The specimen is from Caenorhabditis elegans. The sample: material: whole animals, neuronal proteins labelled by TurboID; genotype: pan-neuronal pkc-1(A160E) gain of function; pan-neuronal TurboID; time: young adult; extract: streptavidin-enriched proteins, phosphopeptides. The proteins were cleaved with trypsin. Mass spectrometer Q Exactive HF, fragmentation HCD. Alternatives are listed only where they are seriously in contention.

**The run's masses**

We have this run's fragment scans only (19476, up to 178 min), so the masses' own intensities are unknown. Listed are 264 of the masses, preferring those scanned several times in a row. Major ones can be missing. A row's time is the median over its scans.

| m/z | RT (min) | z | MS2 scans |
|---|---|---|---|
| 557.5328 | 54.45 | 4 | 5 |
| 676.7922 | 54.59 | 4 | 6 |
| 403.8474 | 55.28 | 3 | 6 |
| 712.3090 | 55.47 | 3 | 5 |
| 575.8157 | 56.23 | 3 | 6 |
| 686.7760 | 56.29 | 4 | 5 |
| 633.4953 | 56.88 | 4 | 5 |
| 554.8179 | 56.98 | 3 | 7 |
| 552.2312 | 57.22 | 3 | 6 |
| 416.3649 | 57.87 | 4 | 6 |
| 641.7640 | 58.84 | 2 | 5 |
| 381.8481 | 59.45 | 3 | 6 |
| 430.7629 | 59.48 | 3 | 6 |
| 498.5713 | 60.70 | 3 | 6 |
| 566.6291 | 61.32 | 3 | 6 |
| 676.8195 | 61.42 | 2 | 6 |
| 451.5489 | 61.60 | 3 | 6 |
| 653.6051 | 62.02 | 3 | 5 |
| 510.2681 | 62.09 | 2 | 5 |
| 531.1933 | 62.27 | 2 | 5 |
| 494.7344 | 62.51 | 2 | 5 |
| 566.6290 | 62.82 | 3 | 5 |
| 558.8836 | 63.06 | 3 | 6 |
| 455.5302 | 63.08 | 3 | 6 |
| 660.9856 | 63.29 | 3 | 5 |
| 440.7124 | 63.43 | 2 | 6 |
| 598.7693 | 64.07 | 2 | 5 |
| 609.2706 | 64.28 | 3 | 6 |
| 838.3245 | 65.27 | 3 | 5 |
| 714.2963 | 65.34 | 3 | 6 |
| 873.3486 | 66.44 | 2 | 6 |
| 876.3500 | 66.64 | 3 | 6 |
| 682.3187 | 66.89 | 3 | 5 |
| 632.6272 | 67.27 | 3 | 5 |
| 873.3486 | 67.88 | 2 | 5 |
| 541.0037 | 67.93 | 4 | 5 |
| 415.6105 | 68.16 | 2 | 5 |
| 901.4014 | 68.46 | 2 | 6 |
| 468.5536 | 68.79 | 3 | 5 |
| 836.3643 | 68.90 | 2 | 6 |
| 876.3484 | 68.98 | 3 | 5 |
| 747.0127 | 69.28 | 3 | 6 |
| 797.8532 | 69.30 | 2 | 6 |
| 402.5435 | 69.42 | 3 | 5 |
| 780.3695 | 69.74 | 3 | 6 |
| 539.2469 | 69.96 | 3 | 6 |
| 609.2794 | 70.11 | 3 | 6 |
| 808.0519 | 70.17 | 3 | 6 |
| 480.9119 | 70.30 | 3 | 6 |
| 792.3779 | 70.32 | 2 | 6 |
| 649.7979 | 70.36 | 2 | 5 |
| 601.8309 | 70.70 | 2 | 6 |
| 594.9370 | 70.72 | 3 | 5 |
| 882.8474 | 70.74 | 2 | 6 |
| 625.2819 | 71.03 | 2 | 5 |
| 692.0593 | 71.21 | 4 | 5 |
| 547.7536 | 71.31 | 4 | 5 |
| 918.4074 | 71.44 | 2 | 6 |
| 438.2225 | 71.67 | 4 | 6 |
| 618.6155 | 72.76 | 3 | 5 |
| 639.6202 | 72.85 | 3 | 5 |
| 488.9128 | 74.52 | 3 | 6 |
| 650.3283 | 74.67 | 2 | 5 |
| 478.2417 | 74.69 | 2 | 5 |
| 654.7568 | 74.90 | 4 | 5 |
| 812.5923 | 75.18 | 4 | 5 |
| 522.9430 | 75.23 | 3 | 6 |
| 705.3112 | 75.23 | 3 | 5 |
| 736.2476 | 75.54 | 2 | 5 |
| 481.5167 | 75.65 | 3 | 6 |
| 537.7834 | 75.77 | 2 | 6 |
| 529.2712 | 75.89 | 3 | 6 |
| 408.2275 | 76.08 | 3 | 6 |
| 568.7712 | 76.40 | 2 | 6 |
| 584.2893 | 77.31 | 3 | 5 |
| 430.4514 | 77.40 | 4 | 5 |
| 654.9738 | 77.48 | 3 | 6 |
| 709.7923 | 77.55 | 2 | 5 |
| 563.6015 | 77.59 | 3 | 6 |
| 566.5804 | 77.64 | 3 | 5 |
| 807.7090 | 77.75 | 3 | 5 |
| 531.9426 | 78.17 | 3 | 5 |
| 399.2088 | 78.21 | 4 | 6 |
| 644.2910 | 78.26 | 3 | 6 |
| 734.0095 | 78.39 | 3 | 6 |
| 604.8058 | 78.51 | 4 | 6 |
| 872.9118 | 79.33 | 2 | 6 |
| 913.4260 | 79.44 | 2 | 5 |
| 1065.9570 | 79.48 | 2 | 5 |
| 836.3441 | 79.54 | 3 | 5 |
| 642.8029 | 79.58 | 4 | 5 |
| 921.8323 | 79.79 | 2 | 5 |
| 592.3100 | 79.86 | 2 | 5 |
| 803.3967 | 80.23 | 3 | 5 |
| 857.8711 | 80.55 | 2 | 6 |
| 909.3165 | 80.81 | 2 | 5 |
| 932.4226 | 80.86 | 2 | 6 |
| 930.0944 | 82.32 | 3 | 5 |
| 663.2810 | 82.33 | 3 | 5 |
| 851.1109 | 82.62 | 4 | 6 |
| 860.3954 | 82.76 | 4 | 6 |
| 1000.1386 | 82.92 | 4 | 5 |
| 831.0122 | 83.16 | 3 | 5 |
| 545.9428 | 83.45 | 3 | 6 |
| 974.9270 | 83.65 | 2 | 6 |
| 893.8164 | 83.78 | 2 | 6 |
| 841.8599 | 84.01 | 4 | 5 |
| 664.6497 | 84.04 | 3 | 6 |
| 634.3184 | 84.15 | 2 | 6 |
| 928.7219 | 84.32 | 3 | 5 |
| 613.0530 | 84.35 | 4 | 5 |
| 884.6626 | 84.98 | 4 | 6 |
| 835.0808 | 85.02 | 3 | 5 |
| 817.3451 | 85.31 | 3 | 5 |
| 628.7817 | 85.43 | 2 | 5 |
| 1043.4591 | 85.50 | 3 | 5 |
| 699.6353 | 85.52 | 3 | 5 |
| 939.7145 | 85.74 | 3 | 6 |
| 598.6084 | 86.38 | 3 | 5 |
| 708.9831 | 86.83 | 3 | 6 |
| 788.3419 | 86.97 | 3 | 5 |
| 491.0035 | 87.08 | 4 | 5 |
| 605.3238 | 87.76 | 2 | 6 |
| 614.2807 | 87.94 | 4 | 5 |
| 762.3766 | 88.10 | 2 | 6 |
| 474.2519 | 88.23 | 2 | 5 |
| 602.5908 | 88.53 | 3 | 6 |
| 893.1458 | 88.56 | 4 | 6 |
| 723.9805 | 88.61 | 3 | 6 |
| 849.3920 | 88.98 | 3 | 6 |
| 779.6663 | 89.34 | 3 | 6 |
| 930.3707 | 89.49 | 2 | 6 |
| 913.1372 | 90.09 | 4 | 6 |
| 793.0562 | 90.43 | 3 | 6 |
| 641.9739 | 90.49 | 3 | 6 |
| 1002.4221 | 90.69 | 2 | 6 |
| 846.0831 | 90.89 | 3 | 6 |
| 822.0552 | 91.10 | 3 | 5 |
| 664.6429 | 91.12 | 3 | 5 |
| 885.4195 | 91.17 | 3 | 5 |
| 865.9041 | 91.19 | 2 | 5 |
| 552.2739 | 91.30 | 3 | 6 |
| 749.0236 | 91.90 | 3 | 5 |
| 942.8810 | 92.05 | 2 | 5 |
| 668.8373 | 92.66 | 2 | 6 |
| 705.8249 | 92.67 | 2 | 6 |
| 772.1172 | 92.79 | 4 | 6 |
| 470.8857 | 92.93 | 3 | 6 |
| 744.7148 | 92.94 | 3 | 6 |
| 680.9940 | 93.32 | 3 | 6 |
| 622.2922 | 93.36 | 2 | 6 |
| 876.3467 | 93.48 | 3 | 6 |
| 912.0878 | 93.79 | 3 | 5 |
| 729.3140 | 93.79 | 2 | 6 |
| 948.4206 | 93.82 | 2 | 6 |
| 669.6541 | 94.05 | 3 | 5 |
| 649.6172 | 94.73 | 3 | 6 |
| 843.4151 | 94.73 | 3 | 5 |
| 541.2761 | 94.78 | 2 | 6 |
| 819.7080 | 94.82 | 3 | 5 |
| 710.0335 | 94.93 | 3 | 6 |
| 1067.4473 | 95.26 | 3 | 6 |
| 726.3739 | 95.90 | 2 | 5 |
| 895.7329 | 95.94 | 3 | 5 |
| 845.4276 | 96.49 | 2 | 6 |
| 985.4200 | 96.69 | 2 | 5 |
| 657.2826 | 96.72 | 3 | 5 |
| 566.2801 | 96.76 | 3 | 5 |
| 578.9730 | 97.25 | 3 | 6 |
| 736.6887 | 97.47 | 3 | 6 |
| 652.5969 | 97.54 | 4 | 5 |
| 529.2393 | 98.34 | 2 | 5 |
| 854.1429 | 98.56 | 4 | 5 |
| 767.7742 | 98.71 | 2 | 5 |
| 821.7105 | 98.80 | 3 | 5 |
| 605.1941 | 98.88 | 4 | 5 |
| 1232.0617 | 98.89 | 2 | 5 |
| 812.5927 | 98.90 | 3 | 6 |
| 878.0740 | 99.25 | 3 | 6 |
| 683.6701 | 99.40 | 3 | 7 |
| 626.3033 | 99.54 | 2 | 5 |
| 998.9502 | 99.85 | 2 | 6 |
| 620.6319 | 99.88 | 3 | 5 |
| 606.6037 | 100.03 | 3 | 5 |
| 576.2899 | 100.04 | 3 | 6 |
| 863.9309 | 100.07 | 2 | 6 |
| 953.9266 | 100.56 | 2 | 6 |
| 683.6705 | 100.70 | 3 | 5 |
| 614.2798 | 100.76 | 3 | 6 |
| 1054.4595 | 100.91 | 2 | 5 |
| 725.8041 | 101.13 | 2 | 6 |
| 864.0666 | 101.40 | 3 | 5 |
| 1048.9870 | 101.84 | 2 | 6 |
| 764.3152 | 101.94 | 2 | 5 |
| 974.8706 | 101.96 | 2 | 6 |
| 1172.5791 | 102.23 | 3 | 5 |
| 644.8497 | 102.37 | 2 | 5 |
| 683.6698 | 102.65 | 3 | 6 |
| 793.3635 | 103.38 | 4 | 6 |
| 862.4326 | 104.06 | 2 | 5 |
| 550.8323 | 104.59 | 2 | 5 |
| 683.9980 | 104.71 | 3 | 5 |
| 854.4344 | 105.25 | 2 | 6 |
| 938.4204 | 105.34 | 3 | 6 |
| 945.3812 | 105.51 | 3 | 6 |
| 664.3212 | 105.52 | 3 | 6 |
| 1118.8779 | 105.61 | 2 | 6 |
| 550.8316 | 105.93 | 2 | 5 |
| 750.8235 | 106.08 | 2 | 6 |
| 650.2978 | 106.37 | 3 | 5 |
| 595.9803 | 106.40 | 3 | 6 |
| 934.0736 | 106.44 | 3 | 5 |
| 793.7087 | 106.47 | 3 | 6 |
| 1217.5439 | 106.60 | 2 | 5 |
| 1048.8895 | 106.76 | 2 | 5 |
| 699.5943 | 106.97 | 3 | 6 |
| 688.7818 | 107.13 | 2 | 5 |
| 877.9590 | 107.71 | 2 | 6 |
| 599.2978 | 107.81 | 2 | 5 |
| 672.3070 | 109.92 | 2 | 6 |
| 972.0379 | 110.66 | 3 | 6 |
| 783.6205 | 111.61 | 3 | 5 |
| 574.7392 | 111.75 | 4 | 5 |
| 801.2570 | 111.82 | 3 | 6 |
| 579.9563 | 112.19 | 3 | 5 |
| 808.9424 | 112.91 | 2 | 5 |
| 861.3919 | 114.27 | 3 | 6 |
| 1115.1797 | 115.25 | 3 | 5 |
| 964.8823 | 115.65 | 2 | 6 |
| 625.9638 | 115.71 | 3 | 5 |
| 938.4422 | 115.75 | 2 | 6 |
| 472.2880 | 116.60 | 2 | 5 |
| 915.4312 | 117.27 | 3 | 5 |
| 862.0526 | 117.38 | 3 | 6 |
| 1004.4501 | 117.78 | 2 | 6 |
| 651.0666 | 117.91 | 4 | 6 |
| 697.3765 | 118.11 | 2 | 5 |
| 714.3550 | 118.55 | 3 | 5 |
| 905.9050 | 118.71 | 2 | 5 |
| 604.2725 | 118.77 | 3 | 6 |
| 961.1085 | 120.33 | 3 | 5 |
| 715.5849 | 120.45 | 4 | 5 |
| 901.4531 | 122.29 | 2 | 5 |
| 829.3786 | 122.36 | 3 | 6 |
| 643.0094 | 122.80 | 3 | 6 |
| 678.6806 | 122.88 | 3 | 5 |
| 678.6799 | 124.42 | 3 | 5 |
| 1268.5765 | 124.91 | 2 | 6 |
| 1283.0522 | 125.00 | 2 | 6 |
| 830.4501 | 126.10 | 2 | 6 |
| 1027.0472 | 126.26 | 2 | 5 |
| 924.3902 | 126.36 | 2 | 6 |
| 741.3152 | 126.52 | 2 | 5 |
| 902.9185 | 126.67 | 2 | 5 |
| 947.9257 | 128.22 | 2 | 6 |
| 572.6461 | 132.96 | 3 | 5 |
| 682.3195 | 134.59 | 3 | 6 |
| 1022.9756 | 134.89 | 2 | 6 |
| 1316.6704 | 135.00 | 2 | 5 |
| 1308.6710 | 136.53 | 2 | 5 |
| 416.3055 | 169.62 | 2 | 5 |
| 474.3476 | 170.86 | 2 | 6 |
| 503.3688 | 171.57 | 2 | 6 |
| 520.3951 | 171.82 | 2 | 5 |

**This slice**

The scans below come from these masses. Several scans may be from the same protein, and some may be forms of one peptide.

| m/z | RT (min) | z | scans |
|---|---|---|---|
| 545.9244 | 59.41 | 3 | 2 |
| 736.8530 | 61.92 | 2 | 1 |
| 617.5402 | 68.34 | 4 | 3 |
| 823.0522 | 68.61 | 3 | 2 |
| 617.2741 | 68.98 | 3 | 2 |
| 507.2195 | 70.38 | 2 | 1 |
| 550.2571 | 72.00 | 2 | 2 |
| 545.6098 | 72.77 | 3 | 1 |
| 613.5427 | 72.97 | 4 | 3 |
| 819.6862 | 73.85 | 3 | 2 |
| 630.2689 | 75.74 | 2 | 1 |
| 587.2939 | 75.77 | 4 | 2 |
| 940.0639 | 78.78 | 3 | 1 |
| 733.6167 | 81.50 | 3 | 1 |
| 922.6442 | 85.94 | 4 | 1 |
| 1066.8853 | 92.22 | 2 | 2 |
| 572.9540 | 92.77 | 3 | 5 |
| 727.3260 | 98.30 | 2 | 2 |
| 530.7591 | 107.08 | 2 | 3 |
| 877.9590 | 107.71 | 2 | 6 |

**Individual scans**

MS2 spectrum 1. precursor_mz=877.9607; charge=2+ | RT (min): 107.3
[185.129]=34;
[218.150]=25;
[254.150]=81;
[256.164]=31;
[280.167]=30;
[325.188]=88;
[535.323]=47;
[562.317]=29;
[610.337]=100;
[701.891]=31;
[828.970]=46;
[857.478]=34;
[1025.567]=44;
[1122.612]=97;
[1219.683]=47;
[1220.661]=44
Ion assignments: y12++ = 610.337, y11 = 1122.612, y12 = 1219.683, b6-H3PO4 = 535.323, parent-H3PO4++ = 828.970, y10 = 1025.567, y8 = 857.478, b2 = 185.129, b3 = 256.164, y2 = 218.150
Best match: ALALS(ph)PPPAPSNDLLAK, 0.90
Protein: Protein lin-9 (lin-9, P30630)

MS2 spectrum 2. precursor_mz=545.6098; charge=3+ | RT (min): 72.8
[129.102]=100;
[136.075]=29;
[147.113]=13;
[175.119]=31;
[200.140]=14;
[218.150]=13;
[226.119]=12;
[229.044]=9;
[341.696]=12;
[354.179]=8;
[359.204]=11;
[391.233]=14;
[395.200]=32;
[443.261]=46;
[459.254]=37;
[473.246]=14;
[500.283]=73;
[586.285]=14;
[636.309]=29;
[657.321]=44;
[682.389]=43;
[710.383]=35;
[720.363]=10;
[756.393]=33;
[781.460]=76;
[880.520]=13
Ion assignments: y1-H2O = 129.102, y8-H3PO4 = 781.460, y5 = 500.283, y4 = 443.261, b6 = 657.321, y7-H3PO4 = 682.389, b7 = 756.393, b12-H2O++ = 636.309, y8-H3PO4++ = 391.233, b5 = 586.285, b2 = 200.140, y9-H3PO4 = 880.520, y2 = 218.150, y1 = 147.113, y7-H3PO4++ = 341.696, PQ internal = 226.119, GPQA internal = 354.179
Best match: AKEEQAVVS(ph)LGPQAK, 0.99
Protein: Small ribosomal subunit protein uS11 (rps-14, P48150)

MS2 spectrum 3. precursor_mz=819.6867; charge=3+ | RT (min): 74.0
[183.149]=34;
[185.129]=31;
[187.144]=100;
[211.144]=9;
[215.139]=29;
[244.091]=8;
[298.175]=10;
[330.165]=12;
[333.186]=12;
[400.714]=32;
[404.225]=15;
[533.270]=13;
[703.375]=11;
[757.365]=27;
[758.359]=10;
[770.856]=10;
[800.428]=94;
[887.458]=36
Ion assignments: a2 = 187.144, y8 = 800.428, y9 = 887.458, y8++ = 400.714, b2 = 215.139, y4 = 404.225, y5 = 533.270, b3 = 330.165, y3 = 333.186, y7 = 703.375, NE internal = 244.091
Best match: TIDTTNESDNS(ph)PTNSPGLEASAR, 0.60; alternatively TIDTTNES(ph)DNSPTNSPGLEASAR, 0.10; alternatively TIDTT(ph)NESDNSPTNSPGLEASAR, 0.05; alternatively TIDT(ph)TNESDNSPTNSPGLEASAR, 0.05
The fragments leave the site open.
Protein: Eukaryotic elongation factor 2 kinase (efk-1, O01991)

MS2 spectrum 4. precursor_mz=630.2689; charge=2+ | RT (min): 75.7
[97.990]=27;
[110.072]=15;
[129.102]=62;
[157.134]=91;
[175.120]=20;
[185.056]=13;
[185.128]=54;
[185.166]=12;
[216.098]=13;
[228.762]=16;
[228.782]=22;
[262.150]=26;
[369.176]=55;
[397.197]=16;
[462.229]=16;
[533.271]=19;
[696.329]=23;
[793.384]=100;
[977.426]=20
Ion assignments: y7 = 793.384, a2 = 157.134, b4-H3PO4 = 369.176, b2 = 185.128, y2 = 262.150, y6 = 696.329, y1 = 175.120, y9-H3PO4 = 977.426, y5 = 533.271, y7++ = 397.197, y4 = 462.229
Best match: ALS(ph)DPYAAESR, 0.99
Protein: RRM domain-containing protein (hrpf-1, Q9BIB7)

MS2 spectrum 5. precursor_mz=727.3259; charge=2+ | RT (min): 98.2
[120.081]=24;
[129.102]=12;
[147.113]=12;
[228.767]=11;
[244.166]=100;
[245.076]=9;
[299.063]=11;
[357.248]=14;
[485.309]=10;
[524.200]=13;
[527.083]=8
Ion assignments: y2 = 244.166, y3 = 357.248, y1-H2O = 129.102, y1 = 147.113, y4 = 485.309, b2 = 245.076
Best match: EDLS(ph)DSELQLPK, 0.55; alternatively EDLSDS(ph)ELQLPK, 0.35
The fragments leave the site open.
Protein: Protein kup-1 (kup-1, P34705)

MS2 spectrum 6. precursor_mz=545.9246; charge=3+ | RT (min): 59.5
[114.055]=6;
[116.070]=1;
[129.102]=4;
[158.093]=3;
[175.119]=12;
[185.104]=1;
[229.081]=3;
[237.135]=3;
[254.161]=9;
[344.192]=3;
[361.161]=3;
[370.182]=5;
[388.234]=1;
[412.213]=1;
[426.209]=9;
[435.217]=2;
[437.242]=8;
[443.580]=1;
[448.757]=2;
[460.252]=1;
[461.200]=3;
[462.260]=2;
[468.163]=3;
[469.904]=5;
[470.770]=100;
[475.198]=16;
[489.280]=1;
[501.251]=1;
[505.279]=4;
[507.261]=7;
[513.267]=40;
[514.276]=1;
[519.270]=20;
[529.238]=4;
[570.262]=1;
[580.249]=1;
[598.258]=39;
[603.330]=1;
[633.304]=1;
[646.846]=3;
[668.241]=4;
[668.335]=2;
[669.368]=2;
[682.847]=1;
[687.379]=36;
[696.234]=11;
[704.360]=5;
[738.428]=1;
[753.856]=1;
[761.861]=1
Ion assignments: y9++ = 470.770, parent-H3PO4+++ = 513.267, b6-H3PO4 = 598.258, y7 = 687.379, b8++ = 475.198, y1 = 175.119, b6 = 696.234, PR internal = 254.161, b8-H3PO4++ = 426.209, b1 = 114.055, y13+++ = 469.904, b5 = 529.238, a6 = 668.241, y10-H3PO4++ = 505.279, y1-NH3 = 158.093, y7++ = 344.192, b2 = 229.081, SGRS(ph) internal = 468.163, y9-NH3++ = 462.260, y7-H2O = 669.368, y5 = 489.280, y4 = 388.234, y14++ = 761.861
Best match: (ac)-ADSGRS(ph)PRPTTGGVR, 0.99
Protein: Protein transport protein Sec61 subunit beta (sec-61.b, Q95XS2)

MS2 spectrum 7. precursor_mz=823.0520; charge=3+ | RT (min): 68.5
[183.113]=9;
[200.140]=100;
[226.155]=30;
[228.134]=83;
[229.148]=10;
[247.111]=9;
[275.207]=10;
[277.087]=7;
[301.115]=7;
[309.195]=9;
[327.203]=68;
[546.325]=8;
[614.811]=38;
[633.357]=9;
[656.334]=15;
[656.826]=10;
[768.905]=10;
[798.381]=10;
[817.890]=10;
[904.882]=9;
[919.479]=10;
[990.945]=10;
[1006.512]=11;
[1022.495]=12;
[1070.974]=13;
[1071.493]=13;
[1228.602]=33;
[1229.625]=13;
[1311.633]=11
Ion assignments: a2 = 200.140, b2 = 228.134, b3 = 327.203, y10++ = 614.811, y10 = 1228.602, PK internal = 226.155, y11-H3PO4++ = 656.334, y17++ = 1070.974, y13++ = 817.890, y13-H3PO4++ = 768.905, b3-H2O = 309.195, VM(ox) internal = 247.111, M(ox)E internal = 277.087
Best match: NLVM(ox)EETPKT(ph)PEQEKEQNVK, 0.90
Protein: HMG box domain-containing protein (swsn-3, Q9BL39)

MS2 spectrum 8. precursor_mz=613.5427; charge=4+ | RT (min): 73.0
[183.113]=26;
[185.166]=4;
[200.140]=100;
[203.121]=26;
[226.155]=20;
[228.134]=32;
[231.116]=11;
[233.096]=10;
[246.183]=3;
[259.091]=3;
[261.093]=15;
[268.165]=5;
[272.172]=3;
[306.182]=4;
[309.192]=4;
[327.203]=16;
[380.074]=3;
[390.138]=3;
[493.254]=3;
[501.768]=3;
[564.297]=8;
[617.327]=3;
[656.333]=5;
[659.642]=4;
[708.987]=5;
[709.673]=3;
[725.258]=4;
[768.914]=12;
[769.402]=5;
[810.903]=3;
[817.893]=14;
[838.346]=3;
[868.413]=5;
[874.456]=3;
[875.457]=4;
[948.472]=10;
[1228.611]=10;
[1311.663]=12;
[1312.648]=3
Relative to scan 7, the neutral mass is about 15.99 Da lighter. Recurring here: that scan's b2, b3, y10 and y13++.
Ion assignments: a2 = 200.140, b2 = 228.134, VM-CO internal = 203.121, PK internal = 226.155, b3 = 327.203, ME internal = 261.093, y13++ = 817.893, y11-H3PO4 = 1311.663, y13-H3PO4++ = 768.914, VM internal = 231.116, y10 = 1228.611, y16-H3PO4++ = 948.472, ME-CO internal = 233.096, y17+++ = 708.987, y11-H3PO4++ = 656.333, y14++ = 868.413, b3-H2O = 309.192, y7 = 874.456, y5 = 617.327, EE internal = 259.091, y8++ = 501.768, y8-NH3++ = 493.254, y2 = 246.183
Best match: NLVMEETPKT(ph)PEQEKEQNVK, 0.99
Protein: HMG box domain-containing protein (swsn-3, Q9BL39)

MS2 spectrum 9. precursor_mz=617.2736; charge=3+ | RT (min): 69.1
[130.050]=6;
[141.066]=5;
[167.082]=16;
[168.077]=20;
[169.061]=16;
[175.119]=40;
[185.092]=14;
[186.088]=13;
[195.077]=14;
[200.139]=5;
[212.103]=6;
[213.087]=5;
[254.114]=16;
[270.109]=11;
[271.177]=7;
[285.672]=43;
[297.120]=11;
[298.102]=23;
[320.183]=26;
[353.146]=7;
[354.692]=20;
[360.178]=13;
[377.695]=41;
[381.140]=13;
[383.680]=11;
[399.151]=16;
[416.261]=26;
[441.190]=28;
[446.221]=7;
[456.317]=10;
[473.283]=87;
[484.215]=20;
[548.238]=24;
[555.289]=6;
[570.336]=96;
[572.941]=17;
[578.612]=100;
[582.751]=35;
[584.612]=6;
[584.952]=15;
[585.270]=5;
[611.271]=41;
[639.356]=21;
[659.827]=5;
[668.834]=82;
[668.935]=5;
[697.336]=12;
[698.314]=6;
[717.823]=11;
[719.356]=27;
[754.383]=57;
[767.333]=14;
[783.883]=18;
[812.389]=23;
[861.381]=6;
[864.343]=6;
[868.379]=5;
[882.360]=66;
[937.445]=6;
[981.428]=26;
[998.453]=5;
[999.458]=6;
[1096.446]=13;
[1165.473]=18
Ion assignments: y6 = 570.336, y5 = 473.283, y13-H3PO4++ = 668.834, b8-NH3 = 882.360, y8-H3PO4 = 754.383, y6++ = 285.672, y8-H3PO4++ = 377.695, parent-H2O+++ = 611.271, y1 = 175.119, b8-H2O++ = 441.190, y14-H3PO4++ = 719.356, y4 = 416.261, b9-NH3 = 981.428, y7-H3PO4++ = 320.183, b10-H2O++ = 548.238, b3-NH3 = 298.102, y16-H3PO4++ = 812.389, y7-H3PO4 = 639.356, b2-H2O = 168.077, PRDD internal = 484.215, y15-H3PO4++ = 783.883, b2-NH3 = 169.061, b4-NH3 = 399.151, b7-NH3 = 767.333, b2 = 186.088, b10-NH3 = 1096.446, b7-H2O++ = 383.680, b3-H2O = 297.120, y13++ = 717.823, y2-NH3 = 271.177, parent-H3PO4+++ = 584.612, b9 isotope = 999.458, PGG internal = 212.103, y16++ = 861.381, PRDDVD internal = 698.314, b9 = 998.453
Best match: QGETPRDDVDS(ph)PGGAIR, 0.99
Protein: Ras modification protein ERF4 (CELE_Y57G11C.33, Q9U204)

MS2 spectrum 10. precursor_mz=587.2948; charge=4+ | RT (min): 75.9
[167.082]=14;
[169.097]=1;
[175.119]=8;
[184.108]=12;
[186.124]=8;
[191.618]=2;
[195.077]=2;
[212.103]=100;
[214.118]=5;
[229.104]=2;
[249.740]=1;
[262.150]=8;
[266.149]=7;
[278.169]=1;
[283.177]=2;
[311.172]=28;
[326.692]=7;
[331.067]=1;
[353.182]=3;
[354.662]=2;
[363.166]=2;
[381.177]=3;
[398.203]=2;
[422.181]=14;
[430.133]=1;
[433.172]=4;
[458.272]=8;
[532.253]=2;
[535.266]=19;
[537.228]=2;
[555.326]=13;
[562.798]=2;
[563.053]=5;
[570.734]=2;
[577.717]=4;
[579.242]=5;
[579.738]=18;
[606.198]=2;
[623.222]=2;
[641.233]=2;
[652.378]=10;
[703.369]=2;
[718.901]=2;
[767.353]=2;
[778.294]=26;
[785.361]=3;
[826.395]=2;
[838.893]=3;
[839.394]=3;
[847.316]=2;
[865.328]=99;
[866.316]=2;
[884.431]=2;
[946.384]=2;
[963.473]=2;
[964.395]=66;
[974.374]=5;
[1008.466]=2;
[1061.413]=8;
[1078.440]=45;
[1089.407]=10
Ion assignments: none
Best match: no reliable match

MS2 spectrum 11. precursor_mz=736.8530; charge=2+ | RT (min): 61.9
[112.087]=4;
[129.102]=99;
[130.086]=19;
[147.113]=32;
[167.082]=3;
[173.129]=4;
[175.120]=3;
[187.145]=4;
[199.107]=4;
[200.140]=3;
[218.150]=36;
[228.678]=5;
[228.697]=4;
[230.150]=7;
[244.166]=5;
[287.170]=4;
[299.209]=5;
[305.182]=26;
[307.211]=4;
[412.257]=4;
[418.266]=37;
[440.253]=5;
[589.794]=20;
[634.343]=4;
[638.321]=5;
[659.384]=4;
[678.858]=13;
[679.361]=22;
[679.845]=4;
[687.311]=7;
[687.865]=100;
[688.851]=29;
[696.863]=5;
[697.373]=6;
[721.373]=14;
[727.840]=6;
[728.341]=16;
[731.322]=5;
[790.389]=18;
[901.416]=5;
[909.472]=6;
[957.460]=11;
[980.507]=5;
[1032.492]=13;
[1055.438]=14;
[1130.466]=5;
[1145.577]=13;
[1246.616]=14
Ion assignments: parent-H3PO4++ = 687.865, y1-H2O = 129.102, y4 = 418.266, y2 = 218.150, y1 = 147.113, y3 = 305.182, y1-NH3 = 130.086, y8-H3PO4 = 790.389, parent-NH3++ = 728.341, b9 = 1055.438, y7 = 721.373, y10-H3PO4 = 1032.492, y11-H3PO4 = 1145.577, b9-H3PO4 = 957.460, b2 = 230.150, b4-NH3 = 440.253, y10 = 1130.466, y3-H2O = 287.170, y6 = 634.343, y2-H2O = 200.140
Best match: KTLNQS(ph)STDLSAK, 0.95; alternatively KTLNQSS(ph)TDLSAK, 0.05
The fragments leave the site open.
Protein: Eukaryotic elongation factor 2 kinase (efk-1, O01991)

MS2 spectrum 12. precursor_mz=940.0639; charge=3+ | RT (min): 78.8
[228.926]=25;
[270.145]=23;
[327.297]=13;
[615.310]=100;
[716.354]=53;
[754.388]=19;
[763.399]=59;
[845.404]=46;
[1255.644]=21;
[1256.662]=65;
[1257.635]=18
Ion assignments: y6 = 615.310, y7 = 716.354, y8 = 845.404, TPA internal = 270.145
Best match: KDDEES(ph)VQDTASATESTVETPADQGK, 0.15; alternatively KDDEESVQDTASATES(ph)TVETPADQGK, 0.15; alternatively KDDEESVQDTAS(ph)ATESTVETPADQGK, 0.10; alternatively KDDEESVQDTASAT(ph)ESTVETPADQGK, 0.10
The fragments leave the site open.
Protein: PCI domain-containing protein (pqn-39, Q20576), if the peptide is right

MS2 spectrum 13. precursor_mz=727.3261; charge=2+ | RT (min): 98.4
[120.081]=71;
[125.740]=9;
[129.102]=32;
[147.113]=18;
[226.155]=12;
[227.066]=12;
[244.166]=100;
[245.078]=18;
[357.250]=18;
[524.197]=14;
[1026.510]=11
Ion assignments: y2 = 244.166, y1-H2O = 129.102, y3 = 357.250, y1 = 147.113, b2 = 245.078, y2-H2O = 226.155, b2-H2O = 227.066
Best match: EDLS(ph)DSELQLPK, 0.50; alternatively EDLSDS(ph)ELQLPK, 0.40
The fragments leave the site open.
Protein: Protein kup-1 (kup-1, P34705)

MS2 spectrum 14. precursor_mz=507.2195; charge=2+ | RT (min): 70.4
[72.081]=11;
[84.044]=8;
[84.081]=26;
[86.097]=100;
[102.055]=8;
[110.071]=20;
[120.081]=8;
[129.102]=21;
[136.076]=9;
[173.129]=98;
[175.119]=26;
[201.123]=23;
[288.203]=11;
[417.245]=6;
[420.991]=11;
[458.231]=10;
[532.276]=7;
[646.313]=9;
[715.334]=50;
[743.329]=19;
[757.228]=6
Ion assignments: imm. L/I = 86.097, a2 = 173.129, y6-H3PO4 = 715.334, y1 = 175.119, b2 = 201.123, y2 = 288.203, parent-H3PO4++ = 458.231, y5 = 646.313, imm. E-H2O = 84.044, imm. E = 102.055, y4 = 532.276, y3 = 417.245
Best match: SLS(ph)NDELR, 0.99
Protein: WD repeat-containing protein 44 (sym-4, G5EEV4)

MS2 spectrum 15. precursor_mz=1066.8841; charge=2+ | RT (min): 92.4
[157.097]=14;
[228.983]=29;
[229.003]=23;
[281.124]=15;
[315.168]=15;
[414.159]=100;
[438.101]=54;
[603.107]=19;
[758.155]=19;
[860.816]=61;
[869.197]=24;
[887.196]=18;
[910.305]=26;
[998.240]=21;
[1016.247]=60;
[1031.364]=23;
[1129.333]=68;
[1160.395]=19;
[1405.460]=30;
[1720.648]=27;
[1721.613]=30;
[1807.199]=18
Ion assignments: PSND internal = 414.159, y8 = 1129.333, y14-H3PO4++ = 860.816, y7 = 1016.247, y3 = 438.101, y10 = 1405.460, y14-H3PO4 = 1720.648, y6-H2O = 869.197, y8-H3PO4 = 1031.364, y7-H2O = 998.240, y5 = 758.155, y9-H3PO4 = 1160.395, y6 = 887.196, b3 = 315.168
Best match: LSNPSNDFEIEEC(cam)C(cam)HS(ph)D, 0.99
Protein: Abhydrolase domain-containing protein lid-1 (lid-1, O02218)

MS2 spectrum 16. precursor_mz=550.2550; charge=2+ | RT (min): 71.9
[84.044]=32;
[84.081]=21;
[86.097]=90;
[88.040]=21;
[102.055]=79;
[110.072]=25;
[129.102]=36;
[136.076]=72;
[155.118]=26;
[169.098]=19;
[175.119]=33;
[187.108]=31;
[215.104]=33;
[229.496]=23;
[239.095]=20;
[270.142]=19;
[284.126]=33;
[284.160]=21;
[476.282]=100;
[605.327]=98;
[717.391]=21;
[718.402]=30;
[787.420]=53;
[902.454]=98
Ion assignments: y4 = 476.282, y5 = 605.327, y8-H3PO4 = 902.454, imm. L/I = 86.097, imm. E = 102.055, b2 = 215.104, y1 = 175.119, b3-H3PO4 = 284.126, imm. E-H2O = 84.044, a2 = 187.108, y6 = 718.402, imm. D = 88.040
Best match: VDS(ph)LETTVR, 0.99
Protein: ELKS/RAB6-interacting/CAST family member 2 (elks-1, O44490)

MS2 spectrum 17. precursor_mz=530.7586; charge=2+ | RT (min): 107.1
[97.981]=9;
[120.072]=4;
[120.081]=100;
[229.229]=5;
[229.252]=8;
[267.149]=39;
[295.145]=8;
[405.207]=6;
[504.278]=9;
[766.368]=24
Ion assignments: imm. F = 120.081, a2 = 267.149, y6 = 766.368, b2 = 295.145
Best match: FFTFENQK, 0.60
Protein: GH18 domain-containing protein (chil-16, Q21858), if the peptide is right

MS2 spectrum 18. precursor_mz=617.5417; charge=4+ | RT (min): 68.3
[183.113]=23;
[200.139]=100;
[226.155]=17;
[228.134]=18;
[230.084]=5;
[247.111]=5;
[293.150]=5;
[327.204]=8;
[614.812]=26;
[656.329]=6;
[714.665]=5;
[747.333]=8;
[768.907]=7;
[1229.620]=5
Same neutral mass as scan 7, in a different charge state and at about the same time. The peaks in common include that scan's b2, b3 and y10++.
Ion assignments: a2 = 200.139, y10++ = 614.812, b2 = 228.134, PK internal = 226.155, b3 = 327.204, y18+++ = 747.333, y13-H3PO4++ = 768.907, y11-H3PO4++ = 656.329, VM(ox) internal = 247.111
Best match: NLVM(ox)EETPKT(ph)PEQEKEQNVK, 0.80; alternatively NLVM(ox)EET(ph)PKTPEQEKEQNVK, 0.05
The fragments leave the site open.
Protein: HMG box domain-containing protein (swsn-3, Q9BL39)

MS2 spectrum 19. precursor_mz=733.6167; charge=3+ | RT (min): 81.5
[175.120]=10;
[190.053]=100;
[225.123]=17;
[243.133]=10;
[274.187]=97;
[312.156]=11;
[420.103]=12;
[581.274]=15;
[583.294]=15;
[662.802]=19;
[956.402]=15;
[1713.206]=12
Ion assignments: b1 = 190.053, y2 = 274.187, y12-H3PO4++ = 662.802, EL-H2O internal = 225.123, y5 = 583.294, y11-H3PO4++ = 581.274, y17-H3PO4++ = 956.402, b3 = 420.103, y1 = 175.120, EL internal = 243.133
Best match: (ac)-M(ox)DDELDYGS(ph)DHSIHGDVR, 0.55; alternatively (ac)-M(ox)DDELDYGSDHS(ph)IHGDVR, 0.35
The fragments leave the site open.
Protein: Protein kup-1 (kup-1, P34705)

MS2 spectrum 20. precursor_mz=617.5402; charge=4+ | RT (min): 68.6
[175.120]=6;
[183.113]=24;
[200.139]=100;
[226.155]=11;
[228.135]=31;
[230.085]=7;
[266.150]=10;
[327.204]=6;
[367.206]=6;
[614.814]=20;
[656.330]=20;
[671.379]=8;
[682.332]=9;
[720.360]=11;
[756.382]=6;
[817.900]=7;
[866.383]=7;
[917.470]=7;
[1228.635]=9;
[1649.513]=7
The same neutral mass as scan 7, in a different charge state and at about the same time. Recurring here: scan 7's b2, b3, y10++ and y13++.
Ion assignments: a2 = 200.139, b2 = 228.135, y11-H3PO4++ = 656.330, y10++ = 614.814, PK internal = 226.155, y10 = 1228.635, y13++ = 817.900, b3 = 327.204
Best match: NLVM(ox)EETPKT(ph)PEQEKEQNVK, 0.85
Protein: HMG box domain-containing protein (swsn-3, Q9BL39)

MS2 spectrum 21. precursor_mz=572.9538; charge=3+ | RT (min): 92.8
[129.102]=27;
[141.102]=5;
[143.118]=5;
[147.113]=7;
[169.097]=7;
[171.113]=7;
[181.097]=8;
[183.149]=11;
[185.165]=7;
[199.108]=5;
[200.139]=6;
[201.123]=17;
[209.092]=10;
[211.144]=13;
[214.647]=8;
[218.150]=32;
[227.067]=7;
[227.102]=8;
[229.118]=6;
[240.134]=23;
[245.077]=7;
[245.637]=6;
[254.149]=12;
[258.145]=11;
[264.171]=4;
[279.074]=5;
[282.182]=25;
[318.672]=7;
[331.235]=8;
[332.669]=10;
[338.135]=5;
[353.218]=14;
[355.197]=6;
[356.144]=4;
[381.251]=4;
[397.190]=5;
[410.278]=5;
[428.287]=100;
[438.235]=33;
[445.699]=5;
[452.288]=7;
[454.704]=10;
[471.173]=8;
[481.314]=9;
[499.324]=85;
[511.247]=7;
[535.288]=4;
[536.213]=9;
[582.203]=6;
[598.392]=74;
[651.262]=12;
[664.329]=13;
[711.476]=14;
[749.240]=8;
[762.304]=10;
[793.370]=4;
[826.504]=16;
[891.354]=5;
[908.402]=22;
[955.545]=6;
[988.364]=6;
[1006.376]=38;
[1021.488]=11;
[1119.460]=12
Ion assignments: y4 = 428.287, y5 = 499.324, y6 = 598.392, b8 = 1006.376, b4-H3PO4 = 438.235, y2 = 218.150, y1-H2O = 129.102, APL internal = 282.182, b2-H2O = 240.134, b8-H3PO4 = 908.402, y2-NH3 = 201.123, y8 = 826.504, APLA internal = 353.218, y7 = 711.476, PL internal = 211.144, b6-H3PO4 = 664.329, b9 = 1119.460, b9-H3PO4 = 1021.488, b2 = 258.145, PL-CO internal = 183.149, b8-H3PO4++ = 454.704, b6-H3PO4++ = 332.669, b6 = 762.304, EP-H2O internal = 209.092, b4 = 536.213, y4++ = 214.647, PEED internal = 471.173, PT(ph)PEED internal = 749.240, y3 = 331.235, EP internal = 227.102, y1 = 147.113, ED-H2O internal = 227.067, b3-H2O++ = 169.097, b9-H3PO4++ = 511.247, ED internal = 245.077, VA internal = 171.113, y9 = 955.545, y2-H2O = 200.139, b8-H2O = 988.364, DL internal = 229.118, b3 = 355.197, EP-CO internal = 199.108, b7-H3PO4++ = 397.190, VA-CO internal = 143.118, PEE-H2O internal = 338.135, b7 = 891.354, PT(ph) internal = 279.074, y4-H2O = 410.278, b7-H3PO4 = 793.370, b5-H3PO4 = 535.288, PEE internal = 356.144, LVAP internal = 381.251
Best match: KEPT(ph)PEEDLVAPLAK, 0.99
Protein: Tr-type G domain-containing protein (erfa-3, O45622)

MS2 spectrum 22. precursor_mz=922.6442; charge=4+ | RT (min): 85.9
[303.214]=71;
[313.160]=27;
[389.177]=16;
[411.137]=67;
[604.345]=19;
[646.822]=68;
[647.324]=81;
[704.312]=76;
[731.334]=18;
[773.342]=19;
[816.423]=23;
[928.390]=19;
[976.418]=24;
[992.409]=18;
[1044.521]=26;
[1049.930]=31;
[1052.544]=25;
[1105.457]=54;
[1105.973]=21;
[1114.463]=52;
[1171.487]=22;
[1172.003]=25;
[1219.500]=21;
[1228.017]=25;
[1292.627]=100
Ion assignments: b6 = 704.312, y2 = 303.214, b3 = 411.137, b10 = 1105.457, y19++ = 1114.463, y18++ = 1049.930, b3-H3PO4 = 313.160, y9 = 1044.521, y21++ = 1228.017, b9 = 976.418, y7 = 816.423, y21-NH3++ = 1219.500, b7-H2O = 773.342, y5 = 604.345, y17++ = 992.409
Best match: SRS(ph)PPVSGQEQNLEDEGFTTEC(cam)DNNPDSVDRK, 0.80; alternatively S(ph)RSPPVSGQEQNLEDEGFTTEC(cam)DNNPDSVDRK, 0.05
The fragments leave the site open.
Protein: Phosphatidylserine synthase (pssy-2, O18143)

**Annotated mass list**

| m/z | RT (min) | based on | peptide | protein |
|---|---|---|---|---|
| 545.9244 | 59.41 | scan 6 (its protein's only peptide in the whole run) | (ac)-ADSGRS(ph)PRPTTGGVR | sec-61.b (rests on one peptide) |
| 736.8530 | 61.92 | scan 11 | KTLNQS(ph)STDLSAK (site uncertain) | efk-1 |
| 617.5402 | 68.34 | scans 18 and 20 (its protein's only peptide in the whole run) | NLVM(ox)EETPKT(ph)PEQEKEQNVK | swsn-3 (rests on one peptide) |
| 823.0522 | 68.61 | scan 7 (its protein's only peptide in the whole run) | NLVM(ox)EETPKT(ph)PEQEKEQNVK | swsn-3 (rests on one peptide) |
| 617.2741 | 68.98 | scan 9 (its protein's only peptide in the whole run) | QGETPRDDVDS(ph)PGGAIR | Ras modification protein ERF4 (Q9U204) (rests on one peptide) |
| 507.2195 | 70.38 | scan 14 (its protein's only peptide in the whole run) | SLS(ph)NDELR | sym-4 (rests on one peptide) |
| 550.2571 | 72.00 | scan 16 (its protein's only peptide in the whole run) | VDS(ph)LETTVR | elks-1 (rests on one peptide) |
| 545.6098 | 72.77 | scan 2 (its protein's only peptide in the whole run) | AKEEQAVVS(ph)LGPQAK | rps-14 (rests on one peptide) |
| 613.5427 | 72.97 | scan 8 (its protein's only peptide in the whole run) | NLVMEETPKT(ph)PEQEKEQNVK | swsn-3 (rests on one peptide) |
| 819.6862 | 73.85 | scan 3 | TIDTTNESDNS(ph)PTNSPGLEASAR (site uncertain) | efk-1 |
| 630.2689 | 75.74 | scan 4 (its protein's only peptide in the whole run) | ALS(ph)DPYAAESR | hrpf-1 (rests on one peptide) |
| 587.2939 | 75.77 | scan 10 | unknown | - |
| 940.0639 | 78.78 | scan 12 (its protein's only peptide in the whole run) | KDDEES(ph)VQDTASATESTVETPADQGK (only a guess) | pqn-39, if the peptide is right (rests on one peptide) |
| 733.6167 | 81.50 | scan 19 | (ac)-M(ox)DDELDYGS(ph)DHSIHGDVR (site uncertain) | kup-1 |
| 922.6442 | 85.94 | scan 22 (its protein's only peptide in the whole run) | SRS(ph)PPVSGQEQNLEDEGFTTEC(cam)DNNPDSVDRK (site uncertain) | pssy-2 (rests on one peptide) |
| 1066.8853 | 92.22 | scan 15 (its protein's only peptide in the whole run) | LSNPSNDFEIEEC(cam)C(cam)HS(ph)D | lid-1 (rests on one peptide) |
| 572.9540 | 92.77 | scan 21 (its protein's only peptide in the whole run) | KEPT(ph)PEEDLVAPLAK | erfa-3 (rests on one peptide) |
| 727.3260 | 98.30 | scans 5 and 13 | EDLS(ph)DSELQLPK (site uncertain) | kup-1 |
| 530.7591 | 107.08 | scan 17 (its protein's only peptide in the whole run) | FFTFENQK (uncertain) | chil-16, if the peptide is right (rests on one peptide) |
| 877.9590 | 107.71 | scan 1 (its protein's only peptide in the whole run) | ALALS(ph)PPPAPSNDLLAK | lin-9 (rests on one peptide) |

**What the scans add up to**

- Scans 3 and 11: 2 peptides of Eukaryotic elongation factor 2 kinase (efk-1, O01991). These scans cover residues 2-24 and 367-379 of its 768 residues.
- Scans 5, 13 and 19: 2 peptides of Protein kup-1 (kup-1, P34705). These scans cover residues 1-30 of its 385 residues.